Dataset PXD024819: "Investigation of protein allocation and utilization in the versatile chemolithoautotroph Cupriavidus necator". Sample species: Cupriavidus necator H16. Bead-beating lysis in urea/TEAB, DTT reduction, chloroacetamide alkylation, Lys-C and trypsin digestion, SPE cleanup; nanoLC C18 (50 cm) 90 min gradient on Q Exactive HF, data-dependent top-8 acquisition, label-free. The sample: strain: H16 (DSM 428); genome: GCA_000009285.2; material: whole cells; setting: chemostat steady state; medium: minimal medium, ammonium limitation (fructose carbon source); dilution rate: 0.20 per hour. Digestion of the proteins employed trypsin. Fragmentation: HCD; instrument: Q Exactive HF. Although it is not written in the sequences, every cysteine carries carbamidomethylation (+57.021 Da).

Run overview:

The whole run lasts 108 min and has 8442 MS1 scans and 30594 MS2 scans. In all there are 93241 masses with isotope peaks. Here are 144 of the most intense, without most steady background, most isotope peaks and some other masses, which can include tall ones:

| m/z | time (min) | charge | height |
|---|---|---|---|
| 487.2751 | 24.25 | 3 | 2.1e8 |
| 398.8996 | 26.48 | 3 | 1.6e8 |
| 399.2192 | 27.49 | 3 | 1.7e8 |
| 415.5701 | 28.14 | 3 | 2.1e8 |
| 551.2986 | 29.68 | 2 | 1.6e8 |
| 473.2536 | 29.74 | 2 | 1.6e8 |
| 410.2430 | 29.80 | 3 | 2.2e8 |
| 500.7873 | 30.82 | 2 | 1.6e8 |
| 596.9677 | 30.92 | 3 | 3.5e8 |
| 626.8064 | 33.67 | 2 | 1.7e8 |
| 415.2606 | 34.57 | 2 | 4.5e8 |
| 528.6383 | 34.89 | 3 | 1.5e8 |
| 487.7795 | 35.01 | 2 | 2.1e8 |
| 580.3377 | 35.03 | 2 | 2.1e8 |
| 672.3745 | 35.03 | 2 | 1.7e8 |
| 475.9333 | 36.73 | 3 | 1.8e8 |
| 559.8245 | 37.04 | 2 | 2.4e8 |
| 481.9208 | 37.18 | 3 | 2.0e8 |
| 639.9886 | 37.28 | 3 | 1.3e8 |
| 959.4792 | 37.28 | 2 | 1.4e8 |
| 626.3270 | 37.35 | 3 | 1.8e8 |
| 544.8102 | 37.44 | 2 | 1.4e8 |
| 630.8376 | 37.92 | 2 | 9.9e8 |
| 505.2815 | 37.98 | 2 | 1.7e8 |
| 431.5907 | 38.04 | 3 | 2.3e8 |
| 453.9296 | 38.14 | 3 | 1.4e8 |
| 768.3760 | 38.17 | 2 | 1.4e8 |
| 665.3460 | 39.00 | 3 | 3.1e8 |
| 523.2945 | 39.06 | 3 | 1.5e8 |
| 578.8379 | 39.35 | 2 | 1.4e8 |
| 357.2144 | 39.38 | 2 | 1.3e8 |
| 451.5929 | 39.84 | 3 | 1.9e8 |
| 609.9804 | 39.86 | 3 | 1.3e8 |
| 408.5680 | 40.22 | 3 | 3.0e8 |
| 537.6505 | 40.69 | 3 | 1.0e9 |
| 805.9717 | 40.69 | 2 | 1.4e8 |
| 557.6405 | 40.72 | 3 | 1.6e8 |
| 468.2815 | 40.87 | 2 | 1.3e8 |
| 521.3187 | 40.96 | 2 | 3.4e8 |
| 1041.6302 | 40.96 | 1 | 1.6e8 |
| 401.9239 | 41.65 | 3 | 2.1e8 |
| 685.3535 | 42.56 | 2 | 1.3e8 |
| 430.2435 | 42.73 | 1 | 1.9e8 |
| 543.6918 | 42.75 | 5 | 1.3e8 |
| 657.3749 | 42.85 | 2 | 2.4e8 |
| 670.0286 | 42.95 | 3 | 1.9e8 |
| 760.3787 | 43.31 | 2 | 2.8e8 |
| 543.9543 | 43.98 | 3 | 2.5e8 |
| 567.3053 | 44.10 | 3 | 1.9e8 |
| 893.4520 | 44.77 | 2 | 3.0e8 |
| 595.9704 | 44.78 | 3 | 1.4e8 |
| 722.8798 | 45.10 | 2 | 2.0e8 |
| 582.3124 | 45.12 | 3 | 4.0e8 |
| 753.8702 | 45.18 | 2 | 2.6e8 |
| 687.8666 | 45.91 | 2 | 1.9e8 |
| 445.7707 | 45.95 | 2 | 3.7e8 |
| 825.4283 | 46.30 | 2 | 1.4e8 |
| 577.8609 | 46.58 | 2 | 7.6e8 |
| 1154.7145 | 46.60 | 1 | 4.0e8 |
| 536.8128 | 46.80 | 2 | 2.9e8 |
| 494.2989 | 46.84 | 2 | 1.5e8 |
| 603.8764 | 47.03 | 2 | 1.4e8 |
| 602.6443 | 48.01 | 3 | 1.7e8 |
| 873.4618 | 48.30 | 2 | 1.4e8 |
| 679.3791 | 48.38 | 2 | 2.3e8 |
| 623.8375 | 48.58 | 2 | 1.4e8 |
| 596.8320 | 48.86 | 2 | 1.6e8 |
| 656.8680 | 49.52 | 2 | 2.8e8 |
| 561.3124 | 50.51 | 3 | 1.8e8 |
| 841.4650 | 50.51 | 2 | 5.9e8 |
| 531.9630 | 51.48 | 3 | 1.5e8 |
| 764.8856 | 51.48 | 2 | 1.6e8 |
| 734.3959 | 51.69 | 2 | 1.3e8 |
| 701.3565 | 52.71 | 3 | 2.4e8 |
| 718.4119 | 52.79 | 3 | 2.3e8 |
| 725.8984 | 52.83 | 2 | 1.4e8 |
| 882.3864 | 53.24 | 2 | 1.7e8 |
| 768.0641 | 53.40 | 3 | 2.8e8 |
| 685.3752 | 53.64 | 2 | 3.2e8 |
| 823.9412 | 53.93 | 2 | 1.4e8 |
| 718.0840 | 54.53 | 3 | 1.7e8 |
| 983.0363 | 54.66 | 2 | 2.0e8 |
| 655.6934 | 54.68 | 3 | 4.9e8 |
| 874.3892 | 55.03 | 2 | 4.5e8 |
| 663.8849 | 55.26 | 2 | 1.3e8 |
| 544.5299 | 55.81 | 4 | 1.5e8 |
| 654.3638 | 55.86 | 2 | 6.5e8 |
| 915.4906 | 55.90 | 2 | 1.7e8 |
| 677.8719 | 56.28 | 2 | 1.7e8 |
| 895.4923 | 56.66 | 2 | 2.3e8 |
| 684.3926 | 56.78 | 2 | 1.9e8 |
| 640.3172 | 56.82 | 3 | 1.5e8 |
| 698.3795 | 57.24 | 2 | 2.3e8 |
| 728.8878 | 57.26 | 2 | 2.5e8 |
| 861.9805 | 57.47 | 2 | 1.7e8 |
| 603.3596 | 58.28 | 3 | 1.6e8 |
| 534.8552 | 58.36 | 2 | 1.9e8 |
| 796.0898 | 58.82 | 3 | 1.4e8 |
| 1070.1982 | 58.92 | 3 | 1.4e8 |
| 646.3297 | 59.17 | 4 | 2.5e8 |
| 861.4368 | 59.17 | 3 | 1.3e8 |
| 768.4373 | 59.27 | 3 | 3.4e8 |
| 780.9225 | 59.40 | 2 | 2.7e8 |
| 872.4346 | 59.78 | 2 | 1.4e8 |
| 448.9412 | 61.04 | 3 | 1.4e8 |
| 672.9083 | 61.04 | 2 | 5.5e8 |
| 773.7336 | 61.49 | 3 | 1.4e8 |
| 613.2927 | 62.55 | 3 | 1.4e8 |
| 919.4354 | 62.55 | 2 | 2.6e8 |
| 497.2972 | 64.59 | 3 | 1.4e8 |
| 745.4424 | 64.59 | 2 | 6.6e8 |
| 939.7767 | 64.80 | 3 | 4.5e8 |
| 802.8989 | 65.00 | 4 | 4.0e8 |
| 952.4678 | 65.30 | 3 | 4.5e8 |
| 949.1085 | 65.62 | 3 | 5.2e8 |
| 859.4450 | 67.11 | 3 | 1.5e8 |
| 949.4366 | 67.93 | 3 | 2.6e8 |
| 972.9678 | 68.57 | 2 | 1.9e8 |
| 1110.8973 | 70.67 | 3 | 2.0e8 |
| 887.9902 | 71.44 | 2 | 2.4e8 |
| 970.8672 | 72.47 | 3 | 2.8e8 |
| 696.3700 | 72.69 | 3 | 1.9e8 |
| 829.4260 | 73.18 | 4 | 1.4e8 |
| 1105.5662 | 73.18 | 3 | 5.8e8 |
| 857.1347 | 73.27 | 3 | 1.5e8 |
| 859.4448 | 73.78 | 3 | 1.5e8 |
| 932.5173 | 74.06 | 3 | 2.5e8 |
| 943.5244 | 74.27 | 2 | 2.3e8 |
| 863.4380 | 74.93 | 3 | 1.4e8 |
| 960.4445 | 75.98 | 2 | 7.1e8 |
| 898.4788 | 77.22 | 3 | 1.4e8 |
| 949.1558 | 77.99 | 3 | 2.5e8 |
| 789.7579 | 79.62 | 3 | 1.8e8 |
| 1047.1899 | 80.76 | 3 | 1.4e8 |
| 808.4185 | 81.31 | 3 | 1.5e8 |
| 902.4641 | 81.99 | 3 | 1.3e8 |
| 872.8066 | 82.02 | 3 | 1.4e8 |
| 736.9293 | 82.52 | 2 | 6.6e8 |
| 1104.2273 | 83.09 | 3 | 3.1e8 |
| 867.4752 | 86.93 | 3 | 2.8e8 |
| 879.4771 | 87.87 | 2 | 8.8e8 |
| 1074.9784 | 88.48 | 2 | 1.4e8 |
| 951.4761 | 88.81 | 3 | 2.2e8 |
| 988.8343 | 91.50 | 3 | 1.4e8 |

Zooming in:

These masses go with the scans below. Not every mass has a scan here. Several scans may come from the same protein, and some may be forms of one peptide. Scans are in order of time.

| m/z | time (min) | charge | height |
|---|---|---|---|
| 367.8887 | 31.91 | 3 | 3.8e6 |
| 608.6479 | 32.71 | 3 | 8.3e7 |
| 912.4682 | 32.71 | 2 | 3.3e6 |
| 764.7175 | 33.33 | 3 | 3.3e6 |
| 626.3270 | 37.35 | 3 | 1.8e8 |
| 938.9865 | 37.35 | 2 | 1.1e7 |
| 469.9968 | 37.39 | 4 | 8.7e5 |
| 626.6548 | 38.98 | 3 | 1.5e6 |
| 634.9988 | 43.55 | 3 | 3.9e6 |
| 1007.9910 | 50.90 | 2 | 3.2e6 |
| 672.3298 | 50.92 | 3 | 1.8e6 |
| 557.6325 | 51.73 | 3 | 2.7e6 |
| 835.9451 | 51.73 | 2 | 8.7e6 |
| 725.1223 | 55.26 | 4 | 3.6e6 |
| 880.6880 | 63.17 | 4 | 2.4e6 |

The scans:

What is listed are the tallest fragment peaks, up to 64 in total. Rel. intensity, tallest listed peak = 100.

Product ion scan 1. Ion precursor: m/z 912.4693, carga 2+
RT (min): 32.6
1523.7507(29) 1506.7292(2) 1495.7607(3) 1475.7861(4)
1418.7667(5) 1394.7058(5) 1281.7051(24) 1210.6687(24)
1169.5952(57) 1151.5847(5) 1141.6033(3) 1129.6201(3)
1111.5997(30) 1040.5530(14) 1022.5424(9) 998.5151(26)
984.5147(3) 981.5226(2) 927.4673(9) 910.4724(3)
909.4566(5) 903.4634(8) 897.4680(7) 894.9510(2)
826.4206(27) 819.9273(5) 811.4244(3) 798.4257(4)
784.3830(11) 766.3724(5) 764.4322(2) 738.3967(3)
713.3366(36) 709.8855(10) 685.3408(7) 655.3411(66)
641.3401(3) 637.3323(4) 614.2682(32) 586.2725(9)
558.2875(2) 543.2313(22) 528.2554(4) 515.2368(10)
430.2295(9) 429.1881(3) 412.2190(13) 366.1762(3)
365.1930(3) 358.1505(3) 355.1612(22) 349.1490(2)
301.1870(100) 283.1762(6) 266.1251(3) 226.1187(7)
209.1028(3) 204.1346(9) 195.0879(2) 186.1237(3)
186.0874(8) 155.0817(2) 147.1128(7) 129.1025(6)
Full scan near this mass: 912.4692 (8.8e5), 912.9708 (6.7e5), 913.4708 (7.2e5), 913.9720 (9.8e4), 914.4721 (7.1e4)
Annotated peaks: y1 +K (147.1128); y2 +G (204.1346); y3 +P (301.1870); y4 +E (430.2295); y5 +Q (558.2875); y6 +P (655.3411); y7 +E (784.3830); y8 +L (897.4680); y9 +T (998.5151); y10 +I (1111.5997); y11 +V (1210.6687); y12 +A (1281.7051); y13 +H (1418.7667); y13++ (709.8855); y14 +G (1475.7861); y14++ (738.3967); y15++ +Y (819.9273); b2 +GQ (186.0874); b3 +Y (349.1490); b5 +GH (543.2313); b6 +A (614.2682); b7 +V (713.3366); b8 +I (826.4206); b9 +T (927.4673); b10 +L (1040.5530); b11 +E (1169.5952); b13 +PQ (1394.7058); b14 +E (1523.7507); y1-H2O (129.1025); y2-H2O (186.1237); y3-H2O (283.1762); y4-H2O (412.2190); y6-H2O (637.3323); y7-H2O (766.3724); b9-H2O (909.4566); b10-H2O (1022.5424); b11-H2O (1151.5847); b14-NH3 (1506.7292); a5 (515.2368); a6 (586.2725); a7 (685.3408); a8 (798.4257); a11 (1141.6033); a14 (1495.7607); prec-H2O++ (903.4634); int. PG (155.0817); int. GH (195.0879); int. HA (209.1028); int. PQ (226.1187); int. GHA (266.1251); int. EPQ (355.1612); int. YGH (358.1505); int. GHAV (365.1930); int. YGHA (429.1881)
Ranking:
1) GQYGHAVITLEPQEPGK (confident)
Source protein: Elongation factor G (fusA, Q0K611)

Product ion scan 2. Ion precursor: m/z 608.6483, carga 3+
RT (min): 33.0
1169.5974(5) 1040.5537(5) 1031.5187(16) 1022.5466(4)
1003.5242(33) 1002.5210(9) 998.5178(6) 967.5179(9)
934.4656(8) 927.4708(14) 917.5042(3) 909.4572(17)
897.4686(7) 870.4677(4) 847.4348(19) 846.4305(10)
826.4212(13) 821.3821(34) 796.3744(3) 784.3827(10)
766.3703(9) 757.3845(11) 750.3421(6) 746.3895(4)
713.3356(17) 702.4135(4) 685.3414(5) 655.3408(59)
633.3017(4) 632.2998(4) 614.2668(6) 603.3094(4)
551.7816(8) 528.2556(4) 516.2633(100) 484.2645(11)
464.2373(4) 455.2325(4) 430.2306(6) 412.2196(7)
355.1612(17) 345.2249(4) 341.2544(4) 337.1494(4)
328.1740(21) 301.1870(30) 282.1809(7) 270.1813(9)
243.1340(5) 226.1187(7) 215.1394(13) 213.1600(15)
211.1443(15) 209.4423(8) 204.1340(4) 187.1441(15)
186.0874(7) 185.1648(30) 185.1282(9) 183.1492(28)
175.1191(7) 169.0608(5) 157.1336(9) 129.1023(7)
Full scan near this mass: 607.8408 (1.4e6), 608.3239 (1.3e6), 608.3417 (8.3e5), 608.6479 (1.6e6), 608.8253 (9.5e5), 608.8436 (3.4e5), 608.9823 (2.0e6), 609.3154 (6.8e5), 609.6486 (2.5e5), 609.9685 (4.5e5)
The same neutral mass as scan 1, in a different charge state and at about the same time. Shared peaks include that scan's b11, y2, y3, y4, y6, y7, y8 and y9.
Annotated peaks: y2 +GK (204.1340); y3 +P (301.1870); y4 +E (430.2306); y6 +PQ (655.3408); y6++ (328.1740); y7 +E (784.3827); y8 +L (897.4686); y9 +T (998.5178); b2 +GQ (186.0874); b6 (614.2668); b7 +V (713.3356); b8 +I (826.4212); b9 +T (927.4708); b9++ (464.2373); b10 +L (1040.5537); b11 +E (1169.5974); y1-H2O (129.1023); y4-H2O (412.2196); y7-H2O (766.3703); b2-NH3 (169.0608); b9-H2O (909.4572); b9-H2O++ (455.2325); b10-H2O (1022.5466); a7 (685.3414); int. EPQ-H2O (337.1494); int. EPQ (355.1612)
Ranking:
1) GQYGHAVITLEPQEPGK (confident)
Source protein: Elongation factor G (fusA, Q0K611)

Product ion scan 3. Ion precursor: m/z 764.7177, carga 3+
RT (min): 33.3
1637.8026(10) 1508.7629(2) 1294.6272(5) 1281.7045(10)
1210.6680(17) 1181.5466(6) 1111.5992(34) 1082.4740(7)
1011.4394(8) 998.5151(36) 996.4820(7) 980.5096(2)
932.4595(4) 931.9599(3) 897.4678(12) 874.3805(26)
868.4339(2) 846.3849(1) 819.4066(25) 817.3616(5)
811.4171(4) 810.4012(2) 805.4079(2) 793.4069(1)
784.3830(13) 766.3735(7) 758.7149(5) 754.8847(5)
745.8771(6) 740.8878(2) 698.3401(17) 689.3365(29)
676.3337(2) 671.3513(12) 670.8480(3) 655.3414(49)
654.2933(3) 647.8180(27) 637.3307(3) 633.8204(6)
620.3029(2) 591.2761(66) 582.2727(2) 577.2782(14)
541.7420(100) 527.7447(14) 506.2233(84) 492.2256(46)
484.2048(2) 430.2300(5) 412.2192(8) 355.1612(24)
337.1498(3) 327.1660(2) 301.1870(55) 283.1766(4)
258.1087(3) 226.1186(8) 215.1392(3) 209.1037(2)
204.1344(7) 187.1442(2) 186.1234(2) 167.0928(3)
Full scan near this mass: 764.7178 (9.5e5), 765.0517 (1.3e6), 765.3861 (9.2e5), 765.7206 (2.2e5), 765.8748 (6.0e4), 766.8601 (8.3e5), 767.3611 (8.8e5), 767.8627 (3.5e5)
Against scan 1, the neutral mass is about 468.21 Da heavier. Shared peaks include that scan's y4, y6, y7, y8, y9, y10, y11 and y12. Moved by the same mass: that scan's b2 to 654.2933 (b7 here), b3 to 817.3616 (b8 here), b5 to 1011.4394 (b10 here), b6 to 1082.4740 (b11 here), b7 to 1181.5466 (b12 here).
Annotated peaks: y2 +GK (204.1344); y3 +P (301.1870); y4 +E (430.2300); y6 +PQ (655.3414); y7 +E (784.3830); y8 +L (897.4678); y9 +T (998.5151); y10 +I (1111.5992); y11 +V (1210.6680); y12 +A (1281.7045); b7 (654.2933); b8 +Y (817.3616); b9 +G (874.3805); b10 +H (1011.4394); b10++ (506.2233); b11 +A (1082.4740); b11++ (541.7420); b12 +V (1181.5466); b12++ (591.2761); b13 +I (1294.6272); b13++ (647.8180); b14++ +T (698.3401); b15 +L (1508.7629); b15++ (754.8847); b16 +E (1637.8026); b16++ (819.4066); b18++ +PQ (931.9599); b19++ +E (996.4820); y2-H2O (186.1234); y3-H2O (283.1766); y4-H2O (412.2192); y6-H2O (637.3307); y7-H2O (766.3735); y9-H2O (980.5096); y15-NH3++ (811.4171); b12-H2O++ (582.2727); b14-H2O++ (689.3365); b15-H2O++ (745.8771); b16-H2O++ (810.4012); a9 (846.3849); prec-H2O+++ (758.7149); int. IT-CO (187.1442); int. HA (209.1037); int. IT (215.1392); int. PQ (226.1186); int. QE (258.1087); int. EPQ-H2O (337.1498); int. EPQ (355.1612); int. EPQE (484.2048); b18++ isotope (932.4595)
Ranking:
1) [Gln->pyro-Glu]-QSGGRGQYGHAVITLEPQEPGK (confident)
Source protein: Elongation factor G (fusA, Q0K611)

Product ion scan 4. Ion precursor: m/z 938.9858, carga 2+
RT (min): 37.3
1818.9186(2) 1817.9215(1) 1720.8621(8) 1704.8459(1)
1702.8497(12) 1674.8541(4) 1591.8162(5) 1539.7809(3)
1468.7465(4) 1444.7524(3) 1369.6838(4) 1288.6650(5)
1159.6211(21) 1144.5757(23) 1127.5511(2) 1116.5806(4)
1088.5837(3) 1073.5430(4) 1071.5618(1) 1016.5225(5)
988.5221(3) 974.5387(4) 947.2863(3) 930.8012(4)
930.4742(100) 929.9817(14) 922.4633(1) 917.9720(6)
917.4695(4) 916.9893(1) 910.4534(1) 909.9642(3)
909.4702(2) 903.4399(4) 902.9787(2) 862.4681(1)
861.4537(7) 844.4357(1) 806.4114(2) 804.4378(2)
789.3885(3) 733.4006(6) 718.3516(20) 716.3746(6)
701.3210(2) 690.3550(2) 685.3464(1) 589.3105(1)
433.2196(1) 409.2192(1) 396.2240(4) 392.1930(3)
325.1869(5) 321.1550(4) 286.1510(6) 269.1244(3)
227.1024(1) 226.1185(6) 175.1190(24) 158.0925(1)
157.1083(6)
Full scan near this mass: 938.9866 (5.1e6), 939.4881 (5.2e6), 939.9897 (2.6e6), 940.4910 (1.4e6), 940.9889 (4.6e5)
Annotated peaks: y1 +R (175.1190); y3 +AY (409.2192); y6 +PQV (733.4006); y7 +A (804.4378); y8 +G (861.4537); y9 +I (974.5387); y10 +N (1088.5837); y11 +A (1159.6211); y12 +E (1288.6650); y14 +GV (1444.7524); y15 +F (1591.8162); y16 +E (1720.8621); b2 +RE (286.1510); b3 +F (433.2196); b5 +GV (589.3105); b6 +E (718.3516); b7 +A (789.3885); b8 +N (903.4399); b9 +I (1016.5225); b10 +G (1073.5430); b11 +A (1144.5757); b13 +PQ (1369.6838); b13++ (685.3464); b14 +V (1468.7465); b15 +A (1539.7809); b16 +Y (1702.8497); y1-H2O (157.1083); y1-NH3 (158.0925); y2-NH3 (321.1550); y3-NH3 (392.1930); y6-NH3 (716.3746); y8-NH3 (844.4357); y10-NH3 (1071.5618); b2-NH3 (269.1244); b6-NH3 (701.3210); b11-NH3 (1127.5511); a6 (690.3550); a9 (988.5221); a11 (1116.5806); a16 (1674.8541); prec-H2O++ (929.9817); prec-NH3++ (930.4742); int. PQ (226.1185); int. PQV (325.1869); int. APQV (396.2240)
Ranking:
1) REFGVEANIGAPQVAYR (confident)
Source protein: Elongation factor G (fusA, Q0K611)

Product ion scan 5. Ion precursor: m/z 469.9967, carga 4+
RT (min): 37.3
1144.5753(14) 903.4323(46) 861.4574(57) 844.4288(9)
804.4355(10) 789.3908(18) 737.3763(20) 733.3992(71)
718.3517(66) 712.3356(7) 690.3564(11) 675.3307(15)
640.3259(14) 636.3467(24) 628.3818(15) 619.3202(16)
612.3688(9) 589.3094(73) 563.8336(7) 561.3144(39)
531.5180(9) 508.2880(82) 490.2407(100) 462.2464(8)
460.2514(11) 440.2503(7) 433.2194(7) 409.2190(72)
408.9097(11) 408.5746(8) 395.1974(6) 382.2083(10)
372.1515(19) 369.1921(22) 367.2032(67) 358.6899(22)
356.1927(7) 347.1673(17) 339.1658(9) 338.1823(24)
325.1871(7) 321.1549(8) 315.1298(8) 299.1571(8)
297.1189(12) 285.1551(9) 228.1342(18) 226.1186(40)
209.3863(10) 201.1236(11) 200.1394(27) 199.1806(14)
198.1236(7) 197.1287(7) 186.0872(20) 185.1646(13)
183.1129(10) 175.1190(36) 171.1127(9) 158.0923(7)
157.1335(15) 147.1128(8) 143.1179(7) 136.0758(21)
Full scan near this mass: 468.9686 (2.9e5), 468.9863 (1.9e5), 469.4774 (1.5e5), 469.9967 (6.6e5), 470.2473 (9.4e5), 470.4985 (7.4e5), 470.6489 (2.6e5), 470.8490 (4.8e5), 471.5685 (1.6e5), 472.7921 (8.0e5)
The same neutral mass as scan 4, at another charge and at about the same time. Shared peaks include scan 4's b7, b8, b11, y1, y3, y6, y7 and y8.
Annotated peaks: y1 +R (175.1190); y2 +Y (338.1823); y3 +A (409.2190); y4 +V (508.2880); y5 +Q (636.3467); y6 +P (733.3992); y6++ (367.2032); y7 +A (804.4355); y8 +G (861.4574); b3 +REF (433.2194); b4 +G (490.2407); b5 +V (589.3094); b6 +E (718.3517); b7 +A (789.3908); b7++ (395.1974); b8 +N (903.4323); b11 +IGA (1144.5753); y1-NH3 (158.0923); y2-NH3 (321.1549); y5-NH3 (619.3202); y6-NH3++ (358.6899); y8-NH3 (844.4288); a4 (462.2464); a5 (561.3144); a6 (690.3564); int. IG-CO (143.1179); int. IG (171.1127); int. AN (186.0872); int. PQ-CO (198.1236); int. NI-CO (200.1394); int. PQ (226.1186); int. NI (228.1342); int. NIG (285.1551); int. EAN-H2O (297.1189); int. EAN (315.1298); int. PQV (325.1871); int. ANIG (356.1927); immonium Y (136.0758)
Ranking:
1) REFGVEANIGAPQVAYR (confident)
Source protein: Elongation factor G (fusA, Q0K611)

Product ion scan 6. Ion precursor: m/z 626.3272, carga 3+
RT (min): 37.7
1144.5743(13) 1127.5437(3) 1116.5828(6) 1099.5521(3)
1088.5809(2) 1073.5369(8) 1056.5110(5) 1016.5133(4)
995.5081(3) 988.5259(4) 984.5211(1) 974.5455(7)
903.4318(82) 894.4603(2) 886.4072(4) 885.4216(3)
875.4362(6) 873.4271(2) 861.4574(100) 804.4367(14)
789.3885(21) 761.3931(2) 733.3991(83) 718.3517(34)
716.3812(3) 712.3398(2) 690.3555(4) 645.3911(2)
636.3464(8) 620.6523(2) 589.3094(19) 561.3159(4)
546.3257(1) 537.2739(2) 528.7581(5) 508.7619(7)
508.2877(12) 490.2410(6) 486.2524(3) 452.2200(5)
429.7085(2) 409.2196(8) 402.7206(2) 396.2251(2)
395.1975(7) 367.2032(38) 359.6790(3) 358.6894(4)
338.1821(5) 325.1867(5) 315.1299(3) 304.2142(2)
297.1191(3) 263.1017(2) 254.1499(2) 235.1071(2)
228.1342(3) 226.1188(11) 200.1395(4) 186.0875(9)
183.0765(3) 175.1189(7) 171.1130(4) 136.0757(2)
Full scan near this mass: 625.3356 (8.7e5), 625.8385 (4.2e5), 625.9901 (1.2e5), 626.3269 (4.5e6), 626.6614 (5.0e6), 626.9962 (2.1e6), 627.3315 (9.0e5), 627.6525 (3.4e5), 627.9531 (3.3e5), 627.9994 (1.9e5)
The same neutral mass as scan 5, at another charge and at about the same time. Recurring here: scan 5's y2, y3, y4, y5, y6, y6++, y7 and y8.
Annotated peaks: y1 +R (175.1189); y2 +Y (338.1821); y3 +A (409.2196); y4 +V (508.2877); y5 +Q (636.3464); y6 +P (733.3991); y6++ (367.2032); y7 +A (804.4367); y7++ (402.7206); y8 +G (861.4574); y9 +I (974.5455); y10 +N (1088.5809); b4 (490.2410); b5 +V (589.3094); b6 +E (718.3517); b6++ (359.6790); b7 +A (789.3885); b7++ (395.1975); b8 +N (903.4318); b8++ (452.2200); b9 +I (1016.5133); b9++ (508.7619); b10 +G (1073.5369); b10++ (537.2739); b11 +A (1144.5743); y6-NH3++ (358.6894); b8-H2O (885.4216); b8-NH3 (886.4072); b10-NH3 (1056.5110); b10-NH3++ (528.7581); b11-NH3 (1127.5437); b15-H2O++ (761.3931); a5 (561.3159); a6 (690.3555); a8 (875.4362); a9 (988.5259); a11 (1116.5828); prec-NH3+++ (620.6523); int. IG (171.1130); int. AN (186.0875); int. NI-CO (200.1395); int. PQ (226.1188); int. NI (228.1342); int. AY (235.1071); int. EAN-H2O (297.1191); int. EAN (315.1299); int. PQV (325.1867); int. APQV (396.2251); immonium Y (136.0757)
Ranking:
1) REFGVEANIGAPQVAYR (confident)
Source protein: Elongation factor G (fusA, Q0K611)

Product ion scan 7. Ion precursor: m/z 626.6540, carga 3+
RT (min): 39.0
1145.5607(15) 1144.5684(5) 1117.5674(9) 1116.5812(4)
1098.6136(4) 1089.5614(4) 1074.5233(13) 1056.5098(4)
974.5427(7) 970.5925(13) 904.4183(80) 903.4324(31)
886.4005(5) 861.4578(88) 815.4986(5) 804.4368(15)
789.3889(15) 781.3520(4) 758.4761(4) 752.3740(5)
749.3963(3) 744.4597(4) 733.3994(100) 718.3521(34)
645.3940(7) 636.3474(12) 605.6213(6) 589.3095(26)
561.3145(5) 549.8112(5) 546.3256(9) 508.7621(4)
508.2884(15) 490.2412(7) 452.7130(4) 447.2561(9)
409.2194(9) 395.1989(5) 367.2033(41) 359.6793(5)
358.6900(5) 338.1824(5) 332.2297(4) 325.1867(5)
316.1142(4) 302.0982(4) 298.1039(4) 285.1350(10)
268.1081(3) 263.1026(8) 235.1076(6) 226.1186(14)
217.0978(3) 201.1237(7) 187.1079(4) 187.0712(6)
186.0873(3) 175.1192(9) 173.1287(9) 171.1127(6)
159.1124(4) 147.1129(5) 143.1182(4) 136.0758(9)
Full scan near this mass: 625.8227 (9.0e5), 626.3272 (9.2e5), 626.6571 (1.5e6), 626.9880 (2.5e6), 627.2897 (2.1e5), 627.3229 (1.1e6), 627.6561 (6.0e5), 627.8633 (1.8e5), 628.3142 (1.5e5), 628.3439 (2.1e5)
Against scan 6, the neutral mass is about 0.98 Da heavier. Recurring here: that scan's y3, y4, y5, y6, y6++, y7, y8 and y9. Shifted by that mass, divided by the ion's charge: that scan's b8 to 904.4183, b8++ to 452.7130, b10 to 1074.5233, b11 to 1145.5607, y10 to 1089.5614.
Annotated peaks: y1 +R (175.1192); y2 +Y (338.1824); y3 +A (409.2194); y4 +V (508.2884); y5 +Q (636.3474); y6 +P (733.3994); y6++ (367.2033); y7 +A (804.4368); y8 +G (861.4578); y9 +I (974.5427); y10 +N[Deamidated] (1089.5614); b4 (490.2412); b5 +V (589.3095); b6 +E (718.3521); b6++ (359.6793); b7 +A (789.3889); b7++ (395.1989); b8 +N[Deamidated] (904.4183); b8++ (452.7130); b10 +IG (1074.5233); b11 +A (1145.5607); y6-NH3++ (358.6900); b8-H2O (886.4005); b10-H2O (1056.5098); a5 (561.3145); a11 (1117.5674); int. IG-CO (143.1182); int. IG (171.1127); int. AN[Deamidated] (187.0712); int. PQ (226.1186); int. AY (235.1076); int. EAN[Deamidated]-H2O (298.1039); int. EAN[Deamidated] (316.1142); int. PQV (325.1867); immonium Y (136.0758)
Ranking:
1) REFGVEAN[Deamidated]IGAPQVAYR (confident)
Source protein: Elongation factor G (fusA, Q0K611)

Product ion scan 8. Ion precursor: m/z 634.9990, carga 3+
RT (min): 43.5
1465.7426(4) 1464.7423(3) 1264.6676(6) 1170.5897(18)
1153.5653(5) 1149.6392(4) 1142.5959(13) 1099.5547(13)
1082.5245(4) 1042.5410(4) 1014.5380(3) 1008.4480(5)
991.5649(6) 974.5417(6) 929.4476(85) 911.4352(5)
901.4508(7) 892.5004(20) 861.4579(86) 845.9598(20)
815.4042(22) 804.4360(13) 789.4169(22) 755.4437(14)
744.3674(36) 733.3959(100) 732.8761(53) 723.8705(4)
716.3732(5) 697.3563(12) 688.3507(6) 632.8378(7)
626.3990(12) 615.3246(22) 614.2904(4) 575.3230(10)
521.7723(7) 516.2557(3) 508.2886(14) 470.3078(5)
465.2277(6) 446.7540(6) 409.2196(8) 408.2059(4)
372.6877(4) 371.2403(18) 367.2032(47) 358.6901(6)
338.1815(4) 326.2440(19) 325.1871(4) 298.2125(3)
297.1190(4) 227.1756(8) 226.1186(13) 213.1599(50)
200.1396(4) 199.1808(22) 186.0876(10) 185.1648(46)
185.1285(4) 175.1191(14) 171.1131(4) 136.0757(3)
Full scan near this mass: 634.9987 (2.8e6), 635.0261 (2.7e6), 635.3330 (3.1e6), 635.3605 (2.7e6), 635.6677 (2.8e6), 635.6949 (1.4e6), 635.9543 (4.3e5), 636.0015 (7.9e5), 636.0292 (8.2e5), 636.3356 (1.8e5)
Annotated peaks: y1 +R (175.1191); y2 +Y (338.1815); y3 +A (409.2196); y4 +V (508.2886); y6 +PQ (733.3959); y6++ (367.2032); y7 +A (804.4360); y8 +G (861.4579); y9 +I (974.5417); b4 (516.2557); b5 +V (615.3246); b6 +E (744.3674); b6++ (372.6877); b7 +A (815.4042); b7++ (408.2059); b8 +N (929.4476); b8++ (465.2277); b9 +I (1042.5410); b9++ (521.7723); b10 +G (1099.5547); b11 +A (1170.5897); y6-NH3 (716.3732); y6-NH3++ (358.6901); y11-NH3 (1142.5959); b8-H2O (911.4352); b10-NH3 (1082.5245); b11-NH3 (1153.5653); a8 (901.4508); a9 (1014.5380); int. IG (171.1131); int. AN (186.0876); int. PQ (226.1186); int. PQV (325.1871); immonium Y (136.0757)
Ranking:
1) [Delta:H(2)C(2)]-REFGVEANIGAPQVAYR (possible)
Source protein: Elongation factor G (fusA, Q0K611), if the peptide is right

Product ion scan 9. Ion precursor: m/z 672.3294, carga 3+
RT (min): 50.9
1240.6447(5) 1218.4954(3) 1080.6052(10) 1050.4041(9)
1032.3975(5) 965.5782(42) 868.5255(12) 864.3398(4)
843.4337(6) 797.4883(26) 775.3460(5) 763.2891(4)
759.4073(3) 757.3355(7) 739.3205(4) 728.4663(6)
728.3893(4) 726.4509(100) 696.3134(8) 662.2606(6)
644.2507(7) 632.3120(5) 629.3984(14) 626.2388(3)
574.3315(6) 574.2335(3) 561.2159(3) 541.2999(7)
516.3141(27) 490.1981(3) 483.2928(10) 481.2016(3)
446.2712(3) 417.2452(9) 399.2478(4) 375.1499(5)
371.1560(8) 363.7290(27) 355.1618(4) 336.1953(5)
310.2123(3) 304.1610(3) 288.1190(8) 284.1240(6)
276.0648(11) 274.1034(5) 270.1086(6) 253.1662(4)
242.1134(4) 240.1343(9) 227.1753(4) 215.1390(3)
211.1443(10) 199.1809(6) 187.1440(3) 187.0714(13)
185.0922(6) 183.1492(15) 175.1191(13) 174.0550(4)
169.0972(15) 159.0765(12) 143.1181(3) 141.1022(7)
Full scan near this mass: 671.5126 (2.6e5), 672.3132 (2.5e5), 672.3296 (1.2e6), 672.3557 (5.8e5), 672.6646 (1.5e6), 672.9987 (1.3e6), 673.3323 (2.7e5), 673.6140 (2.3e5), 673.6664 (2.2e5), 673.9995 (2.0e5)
Annotated peaks: y1 +R (175.1191); y2 +E (304.1610); y3 +L (417.2452); y4 +V (516.3141); y5 +I (629.3984); y6 +P (726.4509); y6++ (363.7290); y7 +A (797.4883); y7++ (399.2478); y8 +A (868.5255); y9 +P (965.5782); y9++ (483.2928); y10 +D (1080.6052); y11 +C (1240.6447); b2 +DA (187.0714); b3 +T (288.1190); b6 +TGD (561.2159); b7 +T (662.2606); b8 +L (775.3460); b10 +CD (1050.4041); b12 +PA (1218.4954); b3-H2O (270.1086); b4-H2O (371.1560); b7-H2O (644.2507); b8-H2O (757.3355); b10-H2O (1032.3975); a2 (159.0765); int. PA-CO (141.1022); int. PA (169.0972); int. PI-CO (183.1492); int. TL-CO (187.1440); int. PI (211.1443); int. TL (215.1390); int. PAA (240.1343); int. TGD (274.1034); int. CD (276.0648); int. DPA (284.1240); int. PIV (310.2123); int. DPAA (355.1618); int. TTGD (375.1499); int. DTLC (490.1981)
Ranking:
1) DATTGDTLCDPAAPIVLER (confident)
Source protein: Elongation factor G (fusA, Q0K611)

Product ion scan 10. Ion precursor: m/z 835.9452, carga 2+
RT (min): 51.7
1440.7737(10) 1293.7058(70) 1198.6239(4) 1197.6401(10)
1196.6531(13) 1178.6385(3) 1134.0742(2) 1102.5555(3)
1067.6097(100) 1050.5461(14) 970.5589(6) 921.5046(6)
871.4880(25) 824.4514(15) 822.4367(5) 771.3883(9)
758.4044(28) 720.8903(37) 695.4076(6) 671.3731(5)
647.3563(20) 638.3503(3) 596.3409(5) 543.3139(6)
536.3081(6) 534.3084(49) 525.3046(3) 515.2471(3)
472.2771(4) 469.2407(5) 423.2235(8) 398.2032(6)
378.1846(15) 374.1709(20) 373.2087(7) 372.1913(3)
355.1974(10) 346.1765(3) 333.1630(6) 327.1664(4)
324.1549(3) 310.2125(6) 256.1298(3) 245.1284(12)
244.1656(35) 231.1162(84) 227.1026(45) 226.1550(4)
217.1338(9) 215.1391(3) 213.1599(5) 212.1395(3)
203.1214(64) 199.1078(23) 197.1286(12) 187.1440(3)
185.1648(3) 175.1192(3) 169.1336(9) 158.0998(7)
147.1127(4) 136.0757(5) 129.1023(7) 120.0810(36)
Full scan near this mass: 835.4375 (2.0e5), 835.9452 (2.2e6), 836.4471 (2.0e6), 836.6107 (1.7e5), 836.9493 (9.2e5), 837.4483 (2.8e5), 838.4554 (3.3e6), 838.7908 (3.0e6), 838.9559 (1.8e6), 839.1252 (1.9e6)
Annotated peaks: y1 +K (147.1127); y2 +P (244.1656); y3 +E (373.2087); y4 +V (472.2771); y5 +A (543.3139); y6 +Q (671.3731); y7 +S (758.4044); y8 +I (871.4880); y9 +V (970.5589); y10 +P (1067.6097); y10++ (534.3084); y11 +E (1196.6531); y12 +P (1293.7058); y12++ (647.3563); y13 +F (1440.7737); y13++ (720.8903); b2 +MV (231.1162); b3 +F (378.1846); y1-H2O (129.1023); y2-H2O (226.1550); y3-H2O (355.1974); y5-H2O (525.3046); y11-H2O (1178.6385); y12-H2O++ (638.3503); a2 (203.1214); int. PV-CO (169.1336); int. VI-CO (185.1648); int. PV (197.1286); int. PE-CO (199.1078); int. VI (213.1599); int. FP-CO (217.1338); int. PE (227.1026); int. FP (245.1284); int. PVI (310.2125); int. PEP (324.1549); int. FPE (374.1709); int. PEPV (423.2235); int. PEPVI (536.3081); int. PVISQA (596.3409); immonium F (120.0810)
Ranking:
1) MVFPEPVISQAVEPK (confident)
Source protein: Elongation factor G (fusA, Q0K611)

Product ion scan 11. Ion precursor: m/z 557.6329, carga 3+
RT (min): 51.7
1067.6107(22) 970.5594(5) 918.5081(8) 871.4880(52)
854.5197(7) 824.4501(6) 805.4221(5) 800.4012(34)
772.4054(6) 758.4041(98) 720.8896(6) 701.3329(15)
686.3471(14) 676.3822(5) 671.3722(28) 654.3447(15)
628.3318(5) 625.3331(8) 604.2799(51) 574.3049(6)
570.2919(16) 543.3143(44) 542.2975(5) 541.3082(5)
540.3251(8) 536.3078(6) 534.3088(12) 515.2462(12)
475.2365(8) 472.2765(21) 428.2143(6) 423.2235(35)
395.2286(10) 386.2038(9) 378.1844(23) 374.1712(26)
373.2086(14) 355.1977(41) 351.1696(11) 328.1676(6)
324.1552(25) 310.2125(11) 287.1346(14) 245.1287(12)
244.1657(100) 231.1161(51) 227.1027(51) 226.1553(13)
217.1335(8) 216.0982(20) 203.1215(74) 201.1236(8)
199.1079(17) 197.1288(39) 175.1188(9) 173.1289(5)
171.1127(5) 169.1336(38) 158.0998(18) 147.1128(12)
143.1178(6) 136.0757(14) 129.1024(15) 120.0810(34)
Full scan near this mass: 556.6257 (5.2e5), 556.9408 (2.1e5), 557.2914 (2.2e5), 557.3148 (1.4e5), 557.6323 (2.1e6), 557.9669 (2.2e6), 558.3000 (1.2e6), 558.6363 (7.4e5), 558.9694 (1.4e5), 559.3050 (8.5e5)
Same neutral mass as scan 10, at another charge and at about the same time. Recurring here: that scan's y5, y6, y7, y8, y9, y10, y10++ and y13++.
Annotated peaks: y1 +K (147.1128); y2 +P (244.1657); y3 +E (373.2086); y4 +V (472.2765); y5 +A (543.3143); y6 +Q (671.3722); y7 +S (758.4041); y8 +I (871.4880); y9 +V (970.5594); y10 +P (1067.6107); y10++ (534.3088); y13++ +FPE (720.8896); b2 +MV (231.1161); b3 +F (378.1844); b4 +P (475.2365); b5 +E (604.2799); b6 +P (701.3329); b7 +V (800.4012); y1-H2O (129.1024); y2-H2O (226.1553); y3-H2O (355.1977); y6-NH3 (654.3447); a2 (203.1215); a7 (772.4054); int. AV-CO (143.1178); int. PV-CO (169.1336); int. AV (171.1127); int. IS-CO (173.1289); int. PV (197.1288); int. PE-CO (199.1079); int. IS (201.1236); int. SQ (216.0982); int. FP-CO (217.1335); int. PE (227.1027); int. FP (245.1287); int. SQA (287.1346); int. PVI (310.2125); int. PEP (324.1552); int. FPE (374.1712); int. SQAV (386.2038); int. PEPV (423.2235); int. QAVE (428.2143); int. PEPVI (536.3078); immonium F (120.0810)
Ranking:
1) MVFPEPVISQAVEPK (confident)
Source protein: Elongation factor G (fusA, Q0K611)

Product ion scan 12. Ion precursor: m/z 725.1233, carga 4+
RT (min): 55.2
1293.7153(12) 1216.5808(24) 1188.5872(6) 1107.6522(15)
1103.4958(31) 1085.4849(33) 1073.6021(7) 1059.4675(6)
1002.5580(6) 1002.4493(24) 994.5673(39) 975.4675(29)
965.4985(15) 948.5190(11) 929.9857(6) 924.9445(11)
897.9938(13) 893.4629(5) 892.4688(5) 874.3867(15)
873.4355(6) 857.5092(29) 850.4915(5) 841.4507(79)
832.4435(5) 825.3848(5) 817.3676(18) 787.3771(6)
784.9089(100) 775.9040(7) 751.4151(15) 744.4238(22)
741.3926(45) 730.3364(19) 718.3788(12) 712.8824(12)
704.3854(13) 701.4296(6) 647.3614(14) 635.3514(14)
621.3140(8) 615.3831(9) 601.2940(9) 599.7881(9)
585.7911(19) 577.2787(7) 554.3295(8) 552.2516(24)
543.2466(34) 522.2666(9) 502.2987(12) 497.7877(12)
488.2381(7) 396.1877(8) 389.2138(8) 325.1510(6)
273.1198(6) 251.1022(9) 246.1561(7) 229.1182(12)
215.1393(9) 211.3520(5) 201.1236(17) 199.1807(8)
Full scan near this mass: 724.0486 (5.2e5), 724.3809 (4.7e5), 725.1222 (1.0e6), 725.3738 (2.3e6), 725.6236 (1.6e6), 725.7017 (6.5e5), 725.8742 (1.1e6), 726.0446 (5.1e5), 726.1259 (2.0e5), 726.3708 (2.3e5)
Annotated peaks: y3 +VDR (389.2138); y4 +L (502.2987); y5 +I (615.3831); y6 +E (744.4238); y7 +L (857.5092); y8 +H (994.5673); y8++ (497.7877); y9 +L (1107.6522); y9++ (554.3295); y11 +GE (1293.7153); y11++ (647.3614); y12++ +M (712.8824); y13++ +G (741.3926); y14++ +S (784.9089); y15++ +I (841.4507); y16++ +I (897.9938); y17++ +T (948.5190); b5 (601.2940); b6 +E (730.3364); b7 +S (817.3676); b8 +G (874.3867); b9 +Q (1002.4493); b10 +T (1103.4958); b10++ (552.2516); b11 +I (1216.5808); y2-NH3 (273.1198); y14-H2O++ (775.9040); y15-H2O++ (832.4435); b10-H2O (1085.4849); b10-H2O++ (543.2466); b11-H2O++ (599.7881); a11 (1188.5872); int. IS (201.1236); int. TI (215.1393)
Ranking:
1) VRTDEESGQTIISGMGELHLEILVDR (confident)
Source protein: Elongation factor G (fusA, Q0K611)

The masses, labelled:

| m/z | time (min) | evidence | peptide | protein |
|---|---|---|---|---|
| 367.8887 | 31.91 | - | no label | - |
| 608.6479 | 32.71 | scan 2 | GQYGHAVITLEPQEPGK | fusA |
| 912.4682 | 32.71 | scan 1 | GQYGHAVITLEPQEPGK | fusA |
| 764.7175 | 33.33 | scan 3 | [Gln->pyro-Glu]-QSGGRGQYGHAVITLEPQEPGK | fusA |
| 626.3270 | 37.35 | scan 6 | REFGVEANIGAPQVAYR | fusA |
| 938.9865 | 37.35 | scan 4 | REFGVEANIGAPQVAYR | fusA |
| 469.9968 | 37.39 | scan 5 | REFGVEANIGAPQVAYR | fusA |
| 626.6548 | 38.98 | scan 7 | REFGVEAN[Deamidated]IGAPQVAYR | fusA |
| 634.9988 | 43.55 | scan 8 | [Delta:H(2)C(2)]-REFGVEANIGAPQVAYR (only a guess) | fusA, if the peptide is right |
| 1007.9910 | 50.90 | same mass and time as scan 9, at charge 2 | DATTGDTLCDPAAPIVLER | fusA |
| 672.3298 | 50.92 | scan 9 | DATTGDTLCDPAAPIVLER | fusA |
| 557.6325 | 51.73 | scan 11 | MVFPEPVISQAVEPK | fusA |
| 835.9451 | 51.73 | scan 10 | MVFPEPVISQAVEPK | fusA |
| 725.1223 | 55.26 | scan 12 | VRTDEESGQTIISGMGELHLEILVDR | fusA |
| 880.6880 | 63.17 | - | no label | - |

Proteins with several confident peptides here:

- Scans 1, 2, 3, 4, 5, 6, 7, 9, 10, 11 and 12: 6 peptides of Elongation factor G (fusA, Q0K611). These scans cover residues 390-423, 447-472, 475-491 and 508-529 of its 702 residues. Scan 8 may belong here too.